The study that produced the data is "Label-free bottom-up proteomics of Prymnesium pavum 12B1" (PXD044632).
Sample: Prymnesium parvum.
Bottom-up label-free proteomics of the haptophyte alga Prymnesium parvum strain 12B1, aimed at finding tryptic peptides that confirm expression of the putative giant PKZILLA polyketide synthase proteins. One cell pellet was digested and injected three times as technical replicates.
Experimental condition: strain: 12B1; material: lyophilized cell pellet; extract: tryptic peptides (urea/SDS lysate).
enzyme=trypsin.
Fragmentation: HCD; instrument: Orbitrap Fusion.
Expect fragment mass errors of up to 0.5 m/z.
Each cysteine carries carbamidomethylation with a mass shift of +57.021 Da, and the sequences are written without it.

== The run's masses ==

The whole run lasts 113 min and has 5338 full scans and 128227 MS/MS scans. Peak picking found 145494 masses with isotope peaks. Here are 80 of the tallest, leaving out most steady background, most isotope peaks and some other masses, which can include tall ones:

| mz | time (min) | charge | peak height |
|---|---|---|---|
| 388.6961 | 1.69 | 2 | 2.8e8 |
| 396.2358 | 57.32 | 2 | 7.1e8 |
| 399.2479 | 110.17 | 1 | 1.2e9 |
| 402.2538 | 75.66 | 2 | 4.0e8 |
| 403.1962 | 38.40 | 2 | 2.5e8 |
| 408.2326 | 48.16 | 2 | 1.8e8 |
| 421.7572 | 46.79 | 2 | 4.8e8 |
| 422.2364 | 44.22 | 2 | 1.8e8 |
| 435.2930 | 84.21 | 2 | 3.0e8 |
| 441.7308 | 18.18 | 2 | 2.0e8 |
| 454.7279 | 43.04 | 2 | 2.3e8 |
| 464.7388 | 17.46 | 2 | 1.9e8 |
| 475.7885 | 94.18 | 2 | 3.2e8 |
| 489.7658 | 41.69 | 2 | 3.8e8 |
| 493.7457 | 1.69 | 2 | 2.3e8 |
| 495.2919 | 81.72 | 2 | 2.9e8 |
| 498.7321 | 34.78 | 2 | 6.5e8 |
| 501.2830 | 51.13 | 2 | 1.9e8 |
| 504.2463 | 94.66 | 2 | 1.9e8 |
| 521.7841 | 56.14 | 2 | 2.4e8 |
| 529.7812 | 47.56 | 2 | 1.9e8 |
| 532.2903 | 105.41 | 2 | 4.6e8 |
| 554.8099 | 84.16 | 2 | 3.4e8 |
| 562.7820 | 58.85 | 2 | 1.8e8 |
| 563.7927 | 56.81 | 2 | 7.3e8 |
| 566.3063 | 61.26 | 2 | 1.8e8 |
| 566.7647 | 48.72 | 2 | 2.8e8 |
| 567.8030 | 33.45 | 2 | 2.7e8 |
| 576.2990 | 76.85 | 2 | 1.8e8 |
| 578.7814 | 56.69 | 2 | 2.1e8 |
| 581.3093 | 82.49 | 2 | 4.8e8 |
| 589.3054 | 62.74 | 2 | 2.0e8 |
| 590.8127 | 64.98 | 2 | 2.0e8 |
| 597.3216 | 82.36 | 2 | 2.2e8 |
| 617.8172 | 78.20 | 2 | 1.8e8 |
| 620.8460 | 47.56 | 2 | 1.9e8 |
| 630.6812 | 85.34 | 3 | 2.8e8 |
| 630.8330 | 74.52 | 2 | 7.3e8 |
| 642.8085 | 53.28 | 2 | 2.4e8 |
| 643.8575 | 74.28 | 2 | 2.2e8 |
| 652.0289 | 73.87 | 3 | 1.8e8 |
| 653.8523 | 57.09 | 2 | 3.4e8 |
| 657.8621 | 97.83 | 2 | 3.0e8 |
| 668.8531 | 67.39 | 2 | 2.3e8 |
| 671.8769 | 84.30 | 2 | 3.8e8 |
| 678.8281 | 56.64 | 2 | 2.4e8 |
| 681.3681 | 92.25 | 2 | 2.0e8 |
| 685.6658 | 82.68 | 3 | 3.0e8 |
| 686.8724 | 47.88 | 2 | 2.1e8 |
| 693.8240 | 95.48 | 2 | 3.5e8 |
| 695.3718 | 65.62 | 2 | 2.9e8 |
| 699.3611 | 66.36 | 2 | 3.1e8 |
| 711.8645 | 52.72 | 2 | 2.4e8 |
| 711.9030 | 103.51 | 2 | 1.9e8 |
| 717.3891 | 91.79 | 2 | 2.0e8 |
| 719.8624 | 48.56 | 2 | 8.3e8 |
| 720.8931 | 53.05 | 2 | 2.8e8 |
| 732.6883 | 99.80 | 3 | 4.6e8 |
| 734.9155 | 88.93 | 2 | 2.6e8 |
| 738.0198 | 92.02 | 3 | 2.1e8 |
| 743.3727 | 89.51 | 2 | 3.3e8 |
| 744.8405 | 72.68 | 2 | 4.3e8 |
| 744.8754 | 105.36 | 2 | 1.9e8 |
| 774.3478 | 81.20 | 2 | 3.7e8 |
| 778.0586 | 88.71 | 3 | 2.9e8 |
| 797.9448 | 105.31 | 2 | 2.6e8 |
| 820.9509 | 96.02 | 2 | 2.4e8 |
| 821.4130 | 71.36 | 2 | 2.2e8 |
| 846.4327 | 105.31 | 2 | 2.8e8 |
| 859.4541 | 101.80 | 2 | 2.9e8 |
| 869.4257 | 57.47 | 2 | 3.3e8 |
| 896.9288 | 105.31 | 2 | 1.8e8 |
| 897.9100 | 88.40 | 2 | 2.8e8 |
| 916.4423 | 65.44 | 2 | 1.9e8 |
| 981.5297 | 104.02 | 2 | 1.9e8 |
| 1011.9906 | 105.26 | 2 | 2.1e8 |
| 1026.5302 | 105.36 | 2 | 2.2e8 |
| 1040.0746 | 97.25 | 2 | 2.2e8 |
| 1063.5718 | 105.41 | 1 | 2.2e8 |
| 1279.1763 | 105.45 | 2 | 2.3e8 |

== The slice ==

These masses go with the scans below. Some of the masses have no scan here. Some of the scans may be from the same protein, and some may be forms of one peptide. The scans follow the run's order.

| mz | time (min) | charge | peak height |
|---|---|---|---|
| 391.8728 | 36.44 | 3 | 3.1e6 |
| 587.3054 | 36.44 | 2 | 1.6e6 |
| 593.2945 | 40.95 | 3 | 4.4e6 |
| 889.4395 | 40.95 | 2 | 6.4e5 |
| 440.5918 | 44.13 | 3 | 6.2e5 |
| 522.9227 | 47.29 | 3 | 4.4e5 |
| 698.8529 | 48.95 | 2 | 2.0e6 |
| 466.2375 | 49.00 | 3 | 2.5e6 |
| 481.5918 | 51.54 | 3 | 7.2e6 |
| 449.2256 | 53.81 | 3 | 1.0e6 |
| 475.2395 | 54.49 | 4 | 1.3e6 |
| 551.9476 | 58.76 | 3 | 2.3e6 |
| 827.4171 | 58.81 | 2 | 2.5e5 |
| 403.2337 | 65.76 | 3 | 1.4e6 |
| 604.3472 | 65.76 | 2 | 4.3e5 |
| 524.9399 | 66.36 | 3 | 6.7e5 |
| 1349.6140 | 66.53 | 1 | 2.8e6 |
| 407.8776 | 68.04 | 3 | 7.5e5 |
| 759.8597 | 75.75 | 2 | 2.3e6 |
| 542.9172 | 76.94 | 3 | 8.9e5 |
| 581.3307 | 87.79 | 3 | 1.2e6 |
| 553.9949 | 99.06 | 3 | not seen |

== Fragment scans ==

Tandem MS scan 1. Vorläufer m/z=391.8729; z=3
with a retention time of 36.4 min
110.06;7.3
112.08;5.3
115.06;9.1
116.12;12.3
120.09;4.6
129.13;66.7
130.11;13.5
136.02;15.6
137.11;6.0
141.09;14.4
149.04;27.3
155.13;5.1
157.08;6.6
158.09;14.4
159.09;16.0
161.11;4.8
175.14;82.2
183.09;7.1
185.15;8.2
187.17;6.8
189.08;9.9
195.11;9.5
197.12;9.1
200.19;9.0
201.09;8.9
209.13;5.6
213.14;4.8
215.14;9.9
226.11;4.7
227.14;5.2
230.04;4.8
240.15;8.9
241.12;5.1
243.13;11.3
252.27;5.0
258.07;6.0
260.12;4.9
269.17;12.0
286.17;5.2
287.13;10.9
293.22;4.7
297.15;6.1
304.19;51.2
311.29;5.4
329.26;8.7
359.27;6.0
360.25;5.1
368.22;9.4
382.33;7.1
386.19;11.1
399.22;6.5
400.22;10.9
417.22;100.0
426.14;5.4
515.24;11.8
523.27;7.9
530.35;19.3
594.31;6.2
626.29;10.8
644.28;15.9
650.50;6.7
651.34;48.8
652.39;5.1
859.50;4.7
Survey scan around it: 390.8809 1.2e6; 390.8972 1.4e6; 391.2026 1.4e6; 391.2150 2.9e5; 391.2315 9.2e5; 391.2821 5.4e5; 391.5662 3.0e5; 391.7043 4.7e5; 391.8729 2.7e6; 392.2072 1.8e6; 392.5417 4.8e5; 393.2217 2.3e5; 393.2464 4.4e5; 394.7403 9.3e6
Interpretation: GEKAEEILER
Match probability: 99%
Source protein: 50S ribosomal protein L5, chloroplastic (AB1Y20_003633, A0AB34J736)
Identified fragments: 417.22: y3; 175.14: y1; 304.19: y2; 530.35: y4; 159.09: a2; 644.28: b6; 158.09: y1-NH3 or b3++; 515.24: b5; 386.19: b4; 400.22: y3-NH3; 287.13: a3 or y2-NH3; 626.29: b6-H2O; 368.22: b4-H2O; 187.17: b2; 157.08: y1-H2O; 399.22: y3-H2O; 297.15: b3-H2O; 258.07: b5++; 209.13: y3++; 286.17: y2-H2O; 859.50: y7

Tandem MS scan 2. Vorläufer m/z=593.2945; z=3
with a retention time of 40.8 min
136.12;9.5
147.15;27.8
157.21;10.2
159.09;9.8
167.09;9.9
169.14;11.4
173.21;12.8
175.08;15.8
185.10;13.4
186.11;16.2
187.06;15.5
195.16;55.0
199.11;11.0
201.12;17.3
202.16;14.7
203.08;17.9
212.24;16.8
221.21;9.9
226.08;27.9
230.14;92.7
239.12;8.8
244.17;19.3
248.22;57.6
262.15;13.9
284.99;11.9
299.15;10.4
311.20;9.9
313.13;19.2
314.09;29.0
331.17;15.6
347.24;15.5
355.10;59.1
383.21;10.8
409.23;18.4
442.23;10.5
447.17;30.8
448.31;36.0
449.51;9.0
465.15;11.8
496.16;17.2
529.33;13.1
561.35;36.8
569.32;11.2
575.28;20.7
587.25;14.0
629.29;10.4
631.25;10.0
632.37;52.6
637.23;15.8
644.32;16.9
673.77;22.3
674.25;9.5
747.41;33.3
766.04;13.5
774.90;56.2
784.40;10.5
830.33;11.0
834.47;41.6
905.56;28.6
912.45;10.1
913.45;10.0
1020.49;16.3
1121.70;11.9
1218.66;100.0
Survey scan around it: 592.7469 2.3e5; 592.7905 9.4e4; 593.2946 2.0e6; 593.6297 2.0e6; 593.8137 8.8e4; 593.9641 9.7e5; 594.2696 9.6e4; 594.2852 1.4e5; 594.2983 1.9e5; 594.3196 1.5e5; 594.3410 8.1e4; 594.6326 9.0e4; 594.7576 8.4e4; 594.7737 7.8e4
Interpretation: TQSDKPTDASDALTVTK
Match probability: 99%
Source protein: Nucleosome assembly protein (AB1Y20_002231, A0AB34JB57)
Identified fragments: 1218.66: y12; 230.14: b2; 248.22: y2; 774.90: y15++; 632.37: y6; 834.47: y8; 561.35: y5; 448.31: y4; 747.41: y7; 905.56: y9; 147.15: y1; 673.77: y13++; 1020.49: y10; 347.24: y3; 766.04: b15++ or y15-H2O++; 1121.70: y11; 299.15: b3-H2O

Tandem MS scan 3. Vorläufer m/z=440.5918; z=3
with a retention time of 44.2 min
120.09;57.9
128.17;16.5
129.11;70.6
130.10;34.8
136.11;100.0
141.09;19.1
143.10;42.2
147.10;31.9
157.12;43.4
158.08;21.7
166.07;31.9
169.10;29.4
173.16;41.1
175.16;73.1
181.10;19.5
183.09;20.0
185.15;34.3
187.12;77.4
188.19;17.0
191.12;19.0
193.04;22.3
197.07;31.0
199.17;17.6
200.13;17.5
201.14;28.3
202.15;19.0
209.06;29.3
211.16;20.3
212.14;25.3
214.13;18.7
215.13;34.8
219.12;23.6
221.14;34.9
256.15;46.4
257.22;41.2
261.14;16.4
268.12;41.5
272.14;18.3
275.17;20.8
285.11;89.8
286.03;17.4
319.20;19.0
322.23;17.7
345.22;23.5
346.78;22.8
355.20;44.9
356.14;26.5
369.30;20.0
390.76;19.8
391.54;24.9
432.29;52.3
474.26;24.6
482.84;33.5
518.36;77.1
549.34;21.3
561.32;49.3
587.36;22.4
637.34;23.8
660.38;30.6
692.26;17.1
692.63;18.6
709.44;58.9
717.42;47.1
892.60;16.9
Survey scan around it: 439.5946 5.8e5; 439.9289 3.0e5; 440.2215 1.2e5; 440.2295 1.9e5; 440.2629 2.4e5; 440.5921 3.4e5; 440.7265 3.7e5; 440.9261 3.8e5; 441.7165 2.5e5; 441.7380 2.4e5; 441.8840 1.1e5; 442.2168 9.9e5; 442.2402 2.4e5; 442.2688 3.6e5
Interpretation: FHAAIAPALRPR
Match probability: 99%
Source protein: Amino acid transporter transmembrane domain-containing protein (AB1Y20_023714, A0AB34JEG8)
Identified fragments: 285.11: b2; 518.36: y10++; 175.16: y1; 709.44: y6; 120.09: F immonium; 157.12: y1-H2O; 143.10: b2++; 482.84: y9++; 214.13: b4++; 272.14: y2; 892.60: b9; 261.14: y7+++

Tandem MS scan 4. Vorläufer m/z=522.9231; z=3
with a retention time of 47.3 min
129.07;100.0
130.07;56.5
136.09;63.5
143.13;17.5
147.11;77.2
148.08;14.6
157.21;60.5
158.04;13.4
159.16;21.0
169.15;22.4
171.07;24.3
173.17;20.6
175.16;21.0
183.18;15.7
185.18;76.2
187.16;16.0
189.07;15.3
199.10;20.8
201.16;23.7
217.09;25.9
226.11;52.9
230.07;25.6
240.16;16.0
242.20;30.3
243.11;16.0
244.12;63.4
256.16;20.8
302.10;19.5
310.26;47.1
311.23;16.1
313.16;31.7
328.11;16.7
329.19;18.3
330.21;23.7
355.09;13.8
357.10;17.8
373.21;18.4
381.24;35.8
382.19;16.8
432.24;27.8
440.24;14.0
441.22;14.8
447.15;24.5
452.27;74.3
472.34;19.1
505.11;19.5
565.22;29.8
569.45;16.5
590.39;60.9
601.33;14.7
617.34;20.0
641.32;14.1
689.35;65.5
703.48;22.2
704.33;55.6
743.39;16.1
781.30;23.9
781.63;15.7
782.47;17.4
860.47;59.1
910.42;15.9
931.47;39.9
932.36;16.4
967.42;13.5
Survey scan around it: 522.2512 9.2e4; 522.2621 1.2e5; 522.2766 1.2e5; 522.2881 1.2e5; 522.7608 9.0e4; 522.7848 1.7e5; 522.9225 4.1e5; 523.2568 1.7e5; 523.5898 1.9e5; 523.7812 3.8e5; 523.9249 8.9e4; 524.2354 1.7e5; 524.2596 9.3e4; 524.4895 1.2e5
Interpretation: QAKEEAESEIAAYK
Match probability: 99%
Source protein: V-type proton ATPase subunit G (AB1Y20_000924, A0AB34K674)
Identified fragments: 129.07: y1-H2O; 147.11: y1; 452.27: y4; 136.09: Y immonium; 310.26: y2; 381.24: y3; 565.22: y5; 329.19: b6++; 328.11: b3; 910.42: y8; 440.24: b4-NH3

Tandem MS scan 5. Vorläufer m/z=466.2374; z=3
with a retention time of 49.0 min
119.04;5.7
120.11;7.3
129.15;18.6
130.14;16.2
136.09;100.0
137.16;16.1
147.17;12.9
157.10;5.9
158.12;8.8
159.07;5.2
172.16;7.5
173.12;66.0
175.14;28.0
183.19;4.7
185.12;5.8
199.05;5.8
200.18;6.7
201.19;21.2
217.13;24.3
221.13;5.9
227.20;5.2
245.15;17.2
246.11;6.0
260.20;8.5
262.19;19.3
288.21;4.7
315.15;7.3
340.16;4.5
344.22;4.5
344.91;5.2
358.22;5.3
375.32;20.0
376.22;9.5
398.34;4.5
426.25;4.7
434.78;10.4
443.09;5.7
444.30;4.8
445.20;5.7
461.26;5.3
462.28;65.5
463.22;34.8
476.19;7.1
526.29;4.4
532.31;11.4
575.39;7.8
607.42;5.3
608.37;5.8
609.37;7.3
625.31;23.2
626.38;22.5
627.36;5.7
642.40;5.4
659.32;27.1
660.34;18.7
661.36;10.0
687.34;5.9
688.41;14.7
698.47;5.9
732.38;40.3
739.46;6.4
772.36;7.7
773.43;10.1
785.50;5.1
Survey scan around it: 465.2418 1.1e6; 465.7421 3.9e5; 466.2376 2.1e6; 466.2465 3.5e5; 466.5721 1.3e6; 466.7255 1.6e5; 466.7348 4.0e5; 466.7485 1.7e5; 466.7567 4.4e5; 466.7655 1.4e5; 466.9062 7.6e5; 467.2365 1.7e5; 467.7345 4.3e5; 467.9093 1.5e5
Interpretation: KADQTDLYSLSR
Match probability: 99%
Source protein: Dihydrolipoamide acetyltransferase component of pyruvate dehydrogenase complex (AB1Y20_011740, A0AB34II98)
Identified fragments: 136.09: Y immonium; 462.28: y4; 175.14: y1; 659.32: b6; 625.31: y5; 375.32: y3; 262.19: y2; 245.15: y2-NH3; 158.12: y1-NH3 or b3++; 772.36: b7; 172.16: a2; 315.15: b3; 200.18: b2; 157.10: y1-H2O; 608.37: y5-NH3; 358.22: y3-NH3; 607.42: y5-H2O; 426.25: b4-NH3; 526.29: b5-H2O

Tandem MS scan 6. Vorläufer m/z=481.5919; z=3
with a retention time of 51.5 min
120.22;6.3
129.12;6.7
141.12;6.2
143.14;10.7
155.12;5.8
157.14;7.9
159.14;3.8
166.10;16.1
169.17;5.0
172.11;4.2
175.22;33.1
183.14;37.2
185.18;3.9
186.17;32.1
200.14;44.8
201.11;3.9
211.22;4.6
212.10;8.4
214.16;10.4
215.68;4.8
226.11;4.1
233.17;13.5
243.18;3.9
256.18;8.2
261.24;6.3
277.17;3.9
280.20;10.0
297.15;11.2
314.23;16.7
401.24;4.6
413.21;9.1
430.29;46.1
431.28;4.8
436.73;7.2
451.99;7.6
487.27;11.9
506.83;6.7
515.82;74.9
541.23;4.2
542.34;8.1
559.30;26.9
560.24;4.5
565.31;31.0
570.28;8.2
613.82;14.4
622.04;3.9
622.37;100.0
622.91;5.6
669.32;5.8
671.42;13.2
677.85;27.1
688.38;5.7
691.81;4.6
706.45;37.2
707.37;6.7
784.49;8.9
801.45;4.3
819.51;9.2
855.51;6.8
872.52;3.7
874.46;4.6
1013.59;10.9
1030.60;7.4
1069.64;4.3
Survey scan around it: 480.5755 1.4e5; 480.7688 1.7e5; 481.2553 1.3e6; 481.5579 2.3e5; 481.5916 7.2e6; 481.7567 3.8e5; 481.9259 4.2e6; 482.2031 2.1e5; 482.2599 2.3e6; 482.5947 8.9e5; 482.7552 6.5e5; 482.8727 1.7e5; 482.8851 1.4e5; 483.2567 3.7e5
Interpretation: AQNVGTALEEVRR
Match probability: 99%
Source protein: Uncharacterized protein (AB1Y20_003908, A0AB34J558)
Identified fragments: 622.37: y11++; 515.82: y9++; 430.29: y3; 200.14: b2; 183.14: b2-NH3; 175.22: y1; 565.31: y10++; 677.85: y12-NH3++ or y12-H2O++; 559.30: y4; 314.23: b3; 166.10: y2++; 613.82: y11-NH3++ or y11-H2O++; 671.42: y5-NH3; 487.27: y8++; 297.15: b3-NH3; 1013.59: b10 or y9-NH3; 280.20: y4++; 413.21: b4; 784.49: y6-NH3; 542.34: y4-NH3; 157.14: y1-H2O; 1030.60: y9; 436.73: y7++; 855.51: y7-NH3; 688.38: y5; 431.28: y3 iso1; 215.68: y3++; 401.24: y6++; 560.24: y4 iso1; 801.45: y6; 172.11: a2; 277.17: b6-H2O++; 872.52: y7

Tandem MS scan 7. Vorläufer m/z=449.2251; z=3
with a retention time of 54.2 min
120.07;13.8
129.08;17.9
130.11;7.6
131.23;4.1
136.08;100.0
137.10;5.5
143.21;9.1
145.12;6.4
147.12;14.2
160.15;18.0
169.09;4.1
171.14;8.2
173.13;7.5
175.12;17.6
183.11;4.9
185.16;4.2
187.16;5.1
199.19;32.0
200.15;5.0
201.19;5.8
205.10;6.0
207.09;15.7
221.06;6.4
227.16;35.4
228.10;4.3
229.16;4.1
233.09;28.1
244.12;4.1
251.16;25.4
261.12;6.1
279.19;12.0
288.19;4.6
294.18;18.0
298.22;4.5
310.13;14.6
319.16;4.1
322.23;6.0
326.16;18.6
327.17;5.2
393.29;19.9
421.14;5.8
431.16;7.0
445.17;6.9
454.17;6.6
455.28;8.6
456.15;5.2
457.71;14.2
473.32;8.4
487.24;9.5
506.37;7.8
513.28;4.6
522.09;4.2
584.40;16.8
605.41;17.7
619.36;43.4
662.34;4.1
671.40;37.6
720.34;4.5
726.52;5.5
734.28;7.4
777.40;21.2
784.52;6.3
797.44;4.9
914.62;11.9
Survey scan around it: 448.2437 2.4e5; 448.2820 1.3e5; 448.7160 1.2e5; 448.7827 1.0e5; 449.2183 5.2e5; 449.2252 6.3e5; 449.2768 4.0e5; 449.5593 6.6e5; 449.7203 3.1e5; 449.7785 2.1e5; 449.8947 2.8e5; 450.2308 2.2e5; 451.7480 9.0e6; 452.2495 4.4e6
Interpretation: MTAQHGDVLAFR
Match probability: 99%
Source protein: mannose-6-phosphate isomerase (AB1Y20_015158, A0AB34JWY4)
Identified fragments: 233.09: b2; 777.40: y7; 393.29: y3; 605.41: y5; 175.12: y1; 457.71: y8++; 120.07: F immonium; 914.62: y8; 506.37: y4; 322.23: y2; 205.10: a2; 720.34: y6

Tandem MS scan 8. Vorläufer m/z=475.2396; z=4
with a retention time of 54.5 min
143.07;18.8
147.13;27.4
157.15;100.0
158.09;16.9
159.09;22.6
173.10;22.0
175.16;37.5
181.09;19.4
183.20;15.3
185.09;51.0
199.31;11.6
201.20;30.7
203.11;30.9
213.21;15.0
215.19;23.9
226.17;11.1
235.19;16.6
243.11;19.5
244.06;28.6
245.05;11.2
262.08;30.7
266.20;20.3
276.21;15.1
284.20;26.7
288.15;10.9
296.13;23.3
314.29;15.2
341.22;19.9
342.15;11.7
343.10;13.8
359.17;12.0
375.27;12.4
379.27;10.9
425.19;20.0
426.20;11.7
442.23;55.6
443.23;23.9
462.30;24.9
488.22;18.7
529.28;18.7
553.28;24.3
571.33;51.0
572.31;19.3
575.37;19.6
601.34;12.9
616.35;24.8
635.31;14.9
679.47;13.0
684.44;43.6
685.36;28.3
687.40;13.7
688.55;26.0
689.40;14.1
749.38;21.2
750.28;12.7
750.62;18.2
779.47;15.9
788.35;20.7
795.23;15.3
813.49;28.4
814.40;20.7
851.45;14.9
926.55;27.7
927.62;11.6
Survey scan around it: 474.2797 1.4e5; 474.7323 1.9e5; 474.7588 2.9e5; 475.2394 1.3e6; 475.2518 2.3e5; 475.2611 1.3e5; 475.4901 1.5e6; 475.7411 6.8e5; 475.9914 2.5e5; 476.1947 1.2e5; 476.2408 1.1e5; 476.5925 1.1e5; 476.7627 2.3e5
Interpretation: LASDNEDKVLEIETGHK
Match probability: 99%
Source protein: Calmodulin (AB1Y20_022751, A0AB34JJV4)
Identified fragments: 157.15: a2; 442.23: y4; 571.33: y5; 185.09: b2; 684.44: y6; 813.49: y7; 926.55: y8; 147.13: y1; 284.20: y2; 553.28: y5-H2O; 266.20: y2-H2O; 341.22: y3; 572.31: y5 iso1; 779.47: b14++; 927.62: y8 iso1

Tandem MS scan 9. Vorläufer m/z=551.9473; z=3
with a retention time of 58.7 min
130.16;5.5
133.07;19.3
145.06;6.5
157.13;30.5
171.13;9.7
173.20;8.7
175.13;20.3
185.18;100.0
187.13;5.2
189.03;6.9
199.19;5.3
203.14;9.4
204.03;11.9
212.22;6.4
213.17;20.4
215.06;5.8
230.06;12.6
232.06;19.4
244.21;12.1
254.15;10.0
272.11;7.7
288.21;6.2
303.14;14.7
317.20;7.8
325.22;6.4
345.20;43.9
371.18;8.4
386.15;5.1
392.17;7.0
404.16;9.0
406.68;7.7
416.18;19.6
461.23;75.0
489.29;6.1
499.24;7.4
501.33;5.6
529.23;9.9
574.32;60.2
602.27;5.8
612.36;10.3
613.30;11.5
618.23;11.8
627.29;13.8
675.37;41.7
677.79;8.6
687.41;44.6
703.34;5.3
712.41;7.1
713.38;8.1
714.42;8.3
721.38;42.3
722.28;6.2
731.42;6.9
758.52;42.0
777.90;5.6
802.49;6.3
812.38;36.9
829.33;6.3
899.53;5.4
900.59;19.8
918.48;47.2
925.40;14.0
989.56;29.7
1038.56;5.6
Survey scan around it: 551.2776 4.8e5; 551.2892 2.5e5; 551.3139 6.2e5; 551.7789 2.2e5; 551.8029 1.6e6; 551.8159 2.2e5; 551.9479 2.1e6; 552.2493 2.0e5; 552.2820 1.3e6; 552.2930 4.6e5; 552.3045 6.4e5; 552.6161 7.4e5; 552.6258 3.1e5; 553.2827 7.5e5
Interpretation: VISTAGSLLHGPEGCR
Match probability: 99%
Source protein: Thioredoxin domain-containing protein (AB1Y20_008877, A0AB34IV45)
Identified fragments: 185.18: a2; 721.38: y14++; 675.37: y6; 812.38: y7; 157.13: y1-H2O; 213.17: b2; 175.13: y1; 925.40: y8; 627.29: y12++; 618.23: y5; 529.23: b6; 677.79: y13++; 317.20: y2-H2O; 406.68: y7++; 272.11: a3; 392.17: y3; 731.42: b15-H2O++; 777.90: y15++; 1038.56: y9; 501.33: a6

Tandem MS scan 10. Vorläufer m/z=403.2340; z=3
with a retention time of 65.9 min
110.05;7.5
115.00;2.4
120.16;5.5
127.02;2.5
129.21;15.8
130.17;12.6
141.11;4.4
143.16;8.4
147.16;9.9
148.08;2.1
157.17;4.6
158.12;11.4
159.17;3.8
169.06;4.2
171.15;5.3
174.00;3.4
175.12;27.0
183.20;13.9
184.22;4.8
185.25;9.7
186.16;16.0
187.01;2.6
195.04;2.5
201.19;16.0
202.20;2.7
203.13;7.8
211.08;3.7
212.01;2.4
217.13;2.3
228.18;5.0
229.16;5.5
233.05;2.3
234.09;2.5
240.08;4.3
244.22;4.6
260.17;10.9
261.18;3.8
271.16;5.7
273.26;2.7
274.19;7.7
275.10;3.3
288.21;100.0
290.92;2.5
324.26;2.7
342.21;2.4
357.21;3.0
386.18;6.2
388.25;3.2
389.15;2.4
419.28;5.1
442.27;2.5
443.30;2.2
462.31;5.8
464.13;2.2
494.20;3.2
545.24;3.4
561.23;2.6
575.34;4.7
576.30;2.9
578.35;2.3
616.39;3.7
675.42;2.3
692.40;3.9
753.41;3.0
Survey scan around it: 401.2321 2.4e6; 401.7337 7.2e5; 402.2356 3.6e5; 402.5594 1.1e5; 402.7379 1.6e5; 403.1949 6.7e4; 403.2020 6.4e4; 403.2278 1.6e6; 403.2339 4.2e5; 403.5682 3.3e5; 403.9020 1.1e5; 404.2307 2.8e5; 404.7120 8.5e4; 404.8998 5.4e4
Interpretation: VANVAHGWLLK
Match probability: 98%
Source protein: Calmodulin (AB1Y20_022751, A0AB34JJV4)
Identified fragments: 129.21: y1-H2O; 260.17: y2; 147.16: y1; 143.16: a2; 110.05: H immonium; 171.15: b2; 616.39: y5; 753.41: y6

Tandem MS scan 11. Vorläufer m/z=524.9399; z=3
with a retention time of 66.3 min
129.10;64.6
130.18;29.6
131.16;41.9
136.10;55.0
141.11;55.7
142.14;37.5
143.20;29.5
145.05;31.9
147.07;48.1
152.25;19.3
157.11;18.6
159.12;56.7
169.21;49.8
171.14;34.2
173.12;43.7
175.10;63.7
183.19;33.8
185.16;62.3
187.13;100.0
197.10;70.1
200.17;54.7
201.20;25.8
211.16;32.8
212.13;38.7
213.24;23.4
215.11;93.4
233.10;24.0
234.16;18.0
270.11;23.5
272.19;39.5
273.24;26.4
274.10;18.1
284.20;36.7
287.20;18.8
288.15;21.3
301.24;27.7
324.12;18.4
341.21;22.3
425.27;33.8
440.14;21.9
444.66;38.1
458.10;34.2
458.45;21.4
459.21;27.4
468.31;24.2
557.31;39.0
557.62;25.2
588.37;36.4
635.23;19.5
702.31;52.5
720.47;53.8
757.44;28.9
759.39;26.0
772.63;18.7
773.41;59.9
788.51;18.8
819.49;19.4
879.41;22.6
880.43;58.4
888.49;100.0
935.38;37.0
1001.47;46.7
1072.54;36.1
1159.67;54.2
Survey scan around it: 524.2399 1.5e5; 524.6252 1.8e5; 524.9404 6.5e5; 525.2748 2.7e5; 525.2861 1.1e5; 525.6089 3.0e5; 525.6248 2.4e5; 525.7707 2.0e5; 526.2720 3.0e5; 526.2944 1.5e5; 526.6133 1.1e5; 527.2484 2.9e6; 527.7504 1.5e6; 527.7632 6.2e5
Interpretation: LTAQSALDANYHLR
Match probability: 99%
Source protein: SecA DEAD-like N-terminal domain-containing protein (AB1Y20_003044, A0AB34J9Q0)
Identified fragments: 888.49: y7; 187.13: a2; 215.11: b2; 197.10: b2-H2O; 175.10: y1; 773.41: y6; 136.10: Y immonium; 1159.67: y10; 702.31: y5; 1001.47: y8; 444.66: y7++; 588.37: y4; 1072.54: y9; 425.27: y3; 270.11: y2-H2O; 288.15: y2; 157.11: y1-H2O

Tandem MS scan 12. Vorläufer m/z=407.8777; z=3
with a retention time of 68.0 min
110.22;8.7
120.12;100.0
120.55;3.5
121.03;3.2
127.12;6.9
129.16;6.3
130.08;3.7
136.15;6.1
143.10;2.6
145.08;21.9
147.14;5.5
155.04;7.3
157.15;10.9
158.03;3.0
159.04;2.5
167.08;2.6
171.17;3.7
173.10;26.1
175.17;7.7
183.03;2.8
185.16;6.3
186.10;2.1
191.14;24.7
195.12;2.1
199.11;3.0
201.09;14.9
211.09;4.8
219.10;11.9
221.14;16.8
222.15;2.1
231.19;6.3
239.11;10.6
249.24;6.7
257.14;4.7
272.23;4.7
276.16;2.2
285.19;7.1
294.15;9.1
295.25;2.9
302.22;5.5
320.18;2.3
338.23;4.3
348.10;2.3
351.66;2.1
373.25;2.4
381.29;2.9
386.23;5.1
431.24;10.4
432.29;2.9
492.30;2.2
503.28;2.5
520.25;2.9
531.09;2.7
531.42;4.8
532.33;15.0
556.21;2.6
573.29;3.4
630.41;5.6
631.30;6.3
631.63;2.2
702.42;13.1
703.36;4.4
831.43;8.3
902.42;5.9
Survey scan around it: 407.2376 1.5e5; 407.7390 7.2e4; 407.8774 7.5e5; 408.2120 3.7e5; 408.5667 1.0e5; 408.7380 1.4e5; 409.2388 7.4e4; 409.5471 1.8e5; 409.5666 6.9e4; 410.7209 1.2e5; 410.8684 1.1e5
Interpretation: ATFAEAVTHFK
Match probability: 99%
Source protein: Regulator of microtubule dynamics protein 1 (AB1Y20_009021, A0AB34K4I3)
Identified fragments: 120.12: F immonium; 173.10: b2; 145.08: a2; 532.33: y4; 702.42: y6; 431.24: y3; 294.15: y2; 110.22: H immonium; 831.43: y7; 155.04: b2-H2O; 631.30: y5; 902.42: y8; 147.14: y1; 703.36: y6 iso1; 573.29: b6-H2O; 520.25: b5; 432.29: y3 iso1; 320.18: b3; 276.16: y2-H2O; 351.66: y6++

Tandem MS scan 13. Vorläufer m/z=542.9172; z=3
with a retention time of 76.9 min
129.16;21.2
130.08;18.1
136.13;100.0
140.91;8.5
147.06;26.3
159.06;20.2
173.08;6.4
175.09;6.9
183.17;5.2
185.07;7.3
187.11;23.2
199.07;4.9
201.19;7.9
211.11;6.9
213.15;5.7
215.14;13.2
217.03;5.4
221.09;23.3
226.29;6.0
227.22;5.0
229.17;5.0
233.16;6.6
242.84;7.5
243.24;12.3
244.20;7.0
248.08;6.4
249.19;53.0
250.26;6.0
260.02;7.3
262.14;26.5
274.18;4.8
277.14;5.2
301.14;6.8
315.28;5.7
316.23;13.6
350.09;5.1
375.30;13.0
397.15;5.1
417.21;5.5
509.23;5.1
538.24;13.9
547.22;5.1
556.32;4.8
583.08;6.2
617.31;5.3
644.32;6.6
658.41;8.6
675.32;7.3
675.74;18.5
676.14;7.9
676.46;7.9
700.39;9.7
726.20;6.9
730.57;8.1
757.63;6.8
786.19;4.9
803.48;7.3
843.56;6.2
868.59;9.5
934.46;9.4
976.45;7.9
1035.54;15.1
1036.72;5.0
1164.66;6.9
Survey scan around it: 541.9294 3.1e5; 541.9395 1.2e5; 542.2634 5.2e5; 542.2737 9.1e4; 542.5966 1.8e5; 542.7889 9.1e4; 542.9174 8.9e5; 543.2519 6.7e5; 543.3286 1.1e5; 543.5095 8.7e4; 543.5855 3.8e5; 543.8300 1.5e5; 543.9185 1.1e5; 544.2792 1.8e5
Interpretation: IYGEETMQHYLDK
Match probability: 99%
Source protein: Calmodulin (AB1Y20_022751, A0AB34JJV4)
Identified fragments: 136.13: Y immonium; 249.19: a2; 262.14: y2; 147.06: y1; 129.16: y1-H2O; 675.74: y11++; 1035.54: y8; 538.24: y4; 316.23: b3-H2O; 375.30: y3; 934.46: y7; 658.41: y5-NH3; 803.48: y6; 1164.66: y9; 757.63: y12++; 583.08: y9++; 277.14: b2; 1036.72: y8 iso1

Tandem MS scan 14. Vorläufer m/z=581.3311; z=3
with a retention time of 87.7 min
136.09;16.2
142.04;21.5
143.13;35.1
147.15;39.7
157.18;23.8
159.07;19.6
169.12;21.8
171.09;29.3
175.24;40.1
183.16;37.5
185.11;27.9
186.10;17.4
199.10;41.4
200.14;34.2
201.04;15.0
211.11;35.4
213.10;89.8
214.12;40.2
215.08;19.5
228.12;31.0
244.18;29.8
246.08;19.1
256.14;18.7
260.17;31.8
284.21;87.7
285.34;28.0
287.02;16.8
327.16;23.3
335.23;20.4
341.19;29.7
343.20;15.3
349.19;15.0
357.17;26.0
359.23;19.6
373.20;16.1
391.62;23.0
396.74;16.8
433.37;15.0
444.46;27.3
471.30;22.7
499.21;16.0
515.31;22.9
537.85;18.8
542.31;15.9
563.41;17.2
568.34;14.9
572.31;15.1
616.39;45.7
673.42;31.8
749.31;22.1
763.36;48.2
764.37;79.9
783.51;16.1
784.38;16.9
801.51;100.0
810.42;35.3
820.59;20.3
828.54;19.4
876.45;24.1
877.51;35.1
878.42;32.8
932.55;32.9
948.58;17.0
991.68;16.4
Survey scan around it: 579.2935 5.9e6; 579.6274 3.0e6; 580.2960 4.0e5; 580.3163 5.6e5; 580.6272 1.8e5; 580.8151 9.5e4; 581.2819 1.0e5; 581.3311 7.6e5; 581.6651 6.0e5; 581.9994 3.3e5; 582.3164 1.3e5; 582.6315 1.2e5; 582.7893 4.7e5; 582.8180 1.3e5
Interpretation: LPTKQELMGQTAALLK
Match probability: 99%
Source protein: 50S ribosomal protein L10 (AB1Y20_014309, A0AB34IFW6)
Identified fragments: 801.51: y8; 284.21: a3; 616.39: y6; 147.15: y1; 183.16: a2; 211.11: b2; 810.42: b7; 932.55: y9; 260.17: y2; 515.31: y5; 471.30: b8++; 373.20: y3; 349.19: b6++; 568.34: b5

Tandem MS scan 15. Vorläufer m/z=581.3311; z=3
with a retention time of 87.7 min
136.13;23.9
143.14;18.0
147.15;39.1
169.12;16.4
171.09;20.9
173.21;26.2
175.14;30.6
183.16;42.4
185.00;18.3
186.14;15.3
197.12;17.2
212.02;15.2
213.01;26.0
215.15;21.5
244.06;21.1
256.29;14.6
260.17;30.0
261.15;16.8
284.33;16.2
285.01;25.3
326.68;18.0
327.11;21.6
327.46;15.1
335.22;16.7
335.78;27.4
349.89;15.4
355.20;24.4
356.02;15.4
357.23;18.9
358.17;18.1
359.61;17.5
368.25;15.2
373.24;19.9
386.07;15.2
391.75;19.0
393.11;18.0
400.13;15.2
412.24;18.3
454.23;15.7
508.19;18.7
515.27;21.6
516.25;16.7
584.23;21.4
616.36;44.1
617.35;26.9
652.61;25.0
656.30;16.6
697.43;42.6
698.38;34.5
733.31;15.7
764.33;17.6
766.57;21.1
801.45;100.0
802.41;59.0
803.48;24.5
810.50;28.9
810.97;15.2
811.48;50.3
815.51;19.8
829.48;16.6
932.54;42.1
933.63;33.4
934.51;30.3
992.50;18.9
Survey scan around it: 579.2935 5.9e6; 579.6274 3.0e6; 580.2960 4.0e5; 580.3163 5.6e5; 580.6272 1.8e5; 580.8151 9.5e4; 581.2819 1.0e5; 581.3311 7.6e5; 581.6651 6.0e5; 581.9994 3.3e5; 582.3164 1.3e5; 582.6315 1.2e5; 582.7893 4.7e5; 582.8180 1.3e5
Same precursor as scan 14 and at about the same time. Recurring here: scan 14's b7, y1, y2, y3, y5, y6, y8 and y9.
Interpretation: LPTKQELMGQTAALLK
Match probability: 99%
Source protein: 50S ribosomal protein L10 (AB1Y20_014309, A0AB34IFW6)
Identified fragments: 801.45: y8; 802.41: y8 iso1; 616.36: y6; 697.43: b6; 183.16: a2; 932.54: y9; 147.15: y1; 260.17: y2; 810.50: b7; 515.27: y5; 766.57: y14++; 373.24: y3; 412.24: a4

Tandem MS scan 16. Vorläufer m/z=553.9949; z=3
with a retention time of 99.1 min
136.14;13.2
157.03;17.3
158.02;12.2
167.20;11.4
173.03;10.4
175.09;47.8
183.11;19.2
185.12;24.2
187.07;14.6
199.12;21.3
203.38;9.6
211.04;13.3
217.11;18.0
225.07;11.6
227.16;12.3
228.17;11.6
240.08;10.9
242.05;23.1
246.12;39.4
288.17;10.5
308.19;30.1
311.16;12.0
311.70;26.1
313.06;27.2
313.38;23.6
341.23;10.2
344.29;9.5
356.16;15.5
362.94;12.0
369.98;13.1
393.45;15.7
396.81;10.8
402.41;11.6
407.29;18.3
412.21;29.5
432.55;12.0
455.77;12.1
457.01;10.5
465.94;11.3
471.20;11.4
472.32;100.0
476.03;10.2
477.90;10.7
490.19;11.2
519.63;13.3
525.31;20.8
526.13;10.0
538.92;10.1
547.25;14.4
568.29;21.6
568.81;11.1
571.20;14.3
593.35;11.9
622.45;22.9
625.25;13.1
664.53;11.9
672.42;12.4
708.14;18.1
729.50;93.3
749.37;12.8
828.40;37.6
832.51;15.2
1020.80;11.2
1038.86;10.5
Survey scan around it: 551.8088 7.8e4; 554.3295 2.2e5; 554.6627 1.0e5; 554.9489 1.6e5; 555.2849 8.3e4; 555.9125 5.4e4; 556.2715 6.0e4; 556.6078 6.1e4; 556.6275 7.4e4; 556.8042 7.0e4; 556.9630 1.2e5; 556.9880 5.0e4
Interpretation: ALQVLPPLVGTVPEAR
Match probability: 99%
Source protein: Intraflagellar transport protein 56 (AB1Y20_019017, A0AB34JSZ3)
Identified fragments: 472.32: y4; 729.50: y7; 175.09: y1; 246.12: y2; 828.40: y8; 412.21: b4; 185.12: b2; 622.45: b6; 568.29: y11++; 525.31: b5; 708.14: b14++; 832.51: b8; 571.20: y5; 672.42: y6; 471.20: y9++

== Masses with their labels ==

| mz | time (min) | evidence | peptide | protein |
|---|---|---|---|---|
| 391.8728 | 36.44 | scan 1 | GEKAEEILER | 50S ribosomal protein L5, chloroplastic (A0AB34J736) |
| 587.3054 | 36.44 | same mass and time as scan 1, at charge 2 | GEKAEEILER | 50S ribosomal protein L5, chloroplastic (A0AB34J736) |
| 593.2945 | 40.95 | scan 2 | TQSDKPTDASDALTVTK | Nucleosome assembly protein (A0AB34JB57) |
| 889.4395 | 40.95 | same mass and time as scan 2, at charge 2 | TQSDKPTDASDALTVTK | Nucleosome assembly protein (A0AB34JB57) |
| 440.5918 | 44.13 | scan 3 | FHAAIAPALRPR | Amino acid transporter transmembrane domain-containing protein (A0AB34JEG8) |
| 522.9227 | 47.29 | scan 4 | QAKEEAESEIAAYK | V-type proton ATPase subunit G (A0AB34K674) |
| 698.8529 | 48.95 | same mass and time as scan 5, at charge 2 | KADQTDLYSLSR | Dihydrolipoamide acetyltransferase component of pyruvate dehydrogenase complex (A0AB34II98) |
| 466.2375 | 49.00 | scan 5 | KADQTDLYSLSR | Dihydrolipoamide acetyltransferase component of pyruvate dehydrogenase complex (A0AB34II98) |
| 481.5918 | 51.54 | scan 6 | AQNVGTALEEVRR | Uncharacterized protein (A0AB34J558) |
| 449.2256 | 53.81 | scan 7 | MTAQHGDVLAFR | mannose-6-phosphate isomerase (A0AB34JWY4) |
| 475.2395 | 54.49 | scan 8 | LASDNEDKVLEIETGHK | Calmodulin (A0AB34JJV4) |
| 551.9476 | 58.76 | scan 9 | VISTAGSLLHGPEGCR | Thioredoxin domain-containing protein (A0AB34IV45) |
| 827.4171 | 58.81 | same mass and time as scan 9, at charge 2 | VISTAGSLLHGPEGCR | Thioredoxin domain-containing protein (A0AB34IV45) |
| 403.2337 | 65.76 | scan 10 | VANVAHGWLLK | Calmodulin (A0AB34JJV4) |
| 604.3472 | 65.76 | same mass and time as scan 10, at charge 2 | VANVAHGWLLK | Calmodulin (A0AB34JJV4) |
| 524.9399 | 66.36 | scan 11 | LTAQSALDANYHLR | SecA DEAD-like N-terminal domain-containing protein (A0AB34J9Q0) |
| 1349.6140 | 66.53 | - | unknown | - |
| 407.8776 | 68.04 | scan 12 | ATFAEAVTHFK | Regulator of microtubule dynamics protein 1 (A0AB34K4I3) |
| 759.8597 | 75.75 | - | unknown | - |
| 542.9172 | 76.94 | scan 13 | IYGEETMQHYLDK | Calmodulin (A0AB34JJV4) |
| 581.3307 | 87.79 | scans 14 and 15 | LPTKQELMGQTAALLK | 50S ribosomal protein L10 (A0AB34IFW6) |
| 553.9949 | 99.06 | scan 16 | ALQVLPPLVGTVPEAR | Intraflagellar transport protein 56 (A0AB34JSZ3) |

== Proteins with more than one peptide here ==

- Scans 8, 10 and 13: 3 peptides of Calmodulin (AB1Y20_022751, A0AB34JJV4). These scans cover residues 163-175, 1196-1212 and 1241-1251 of its 1780 residues.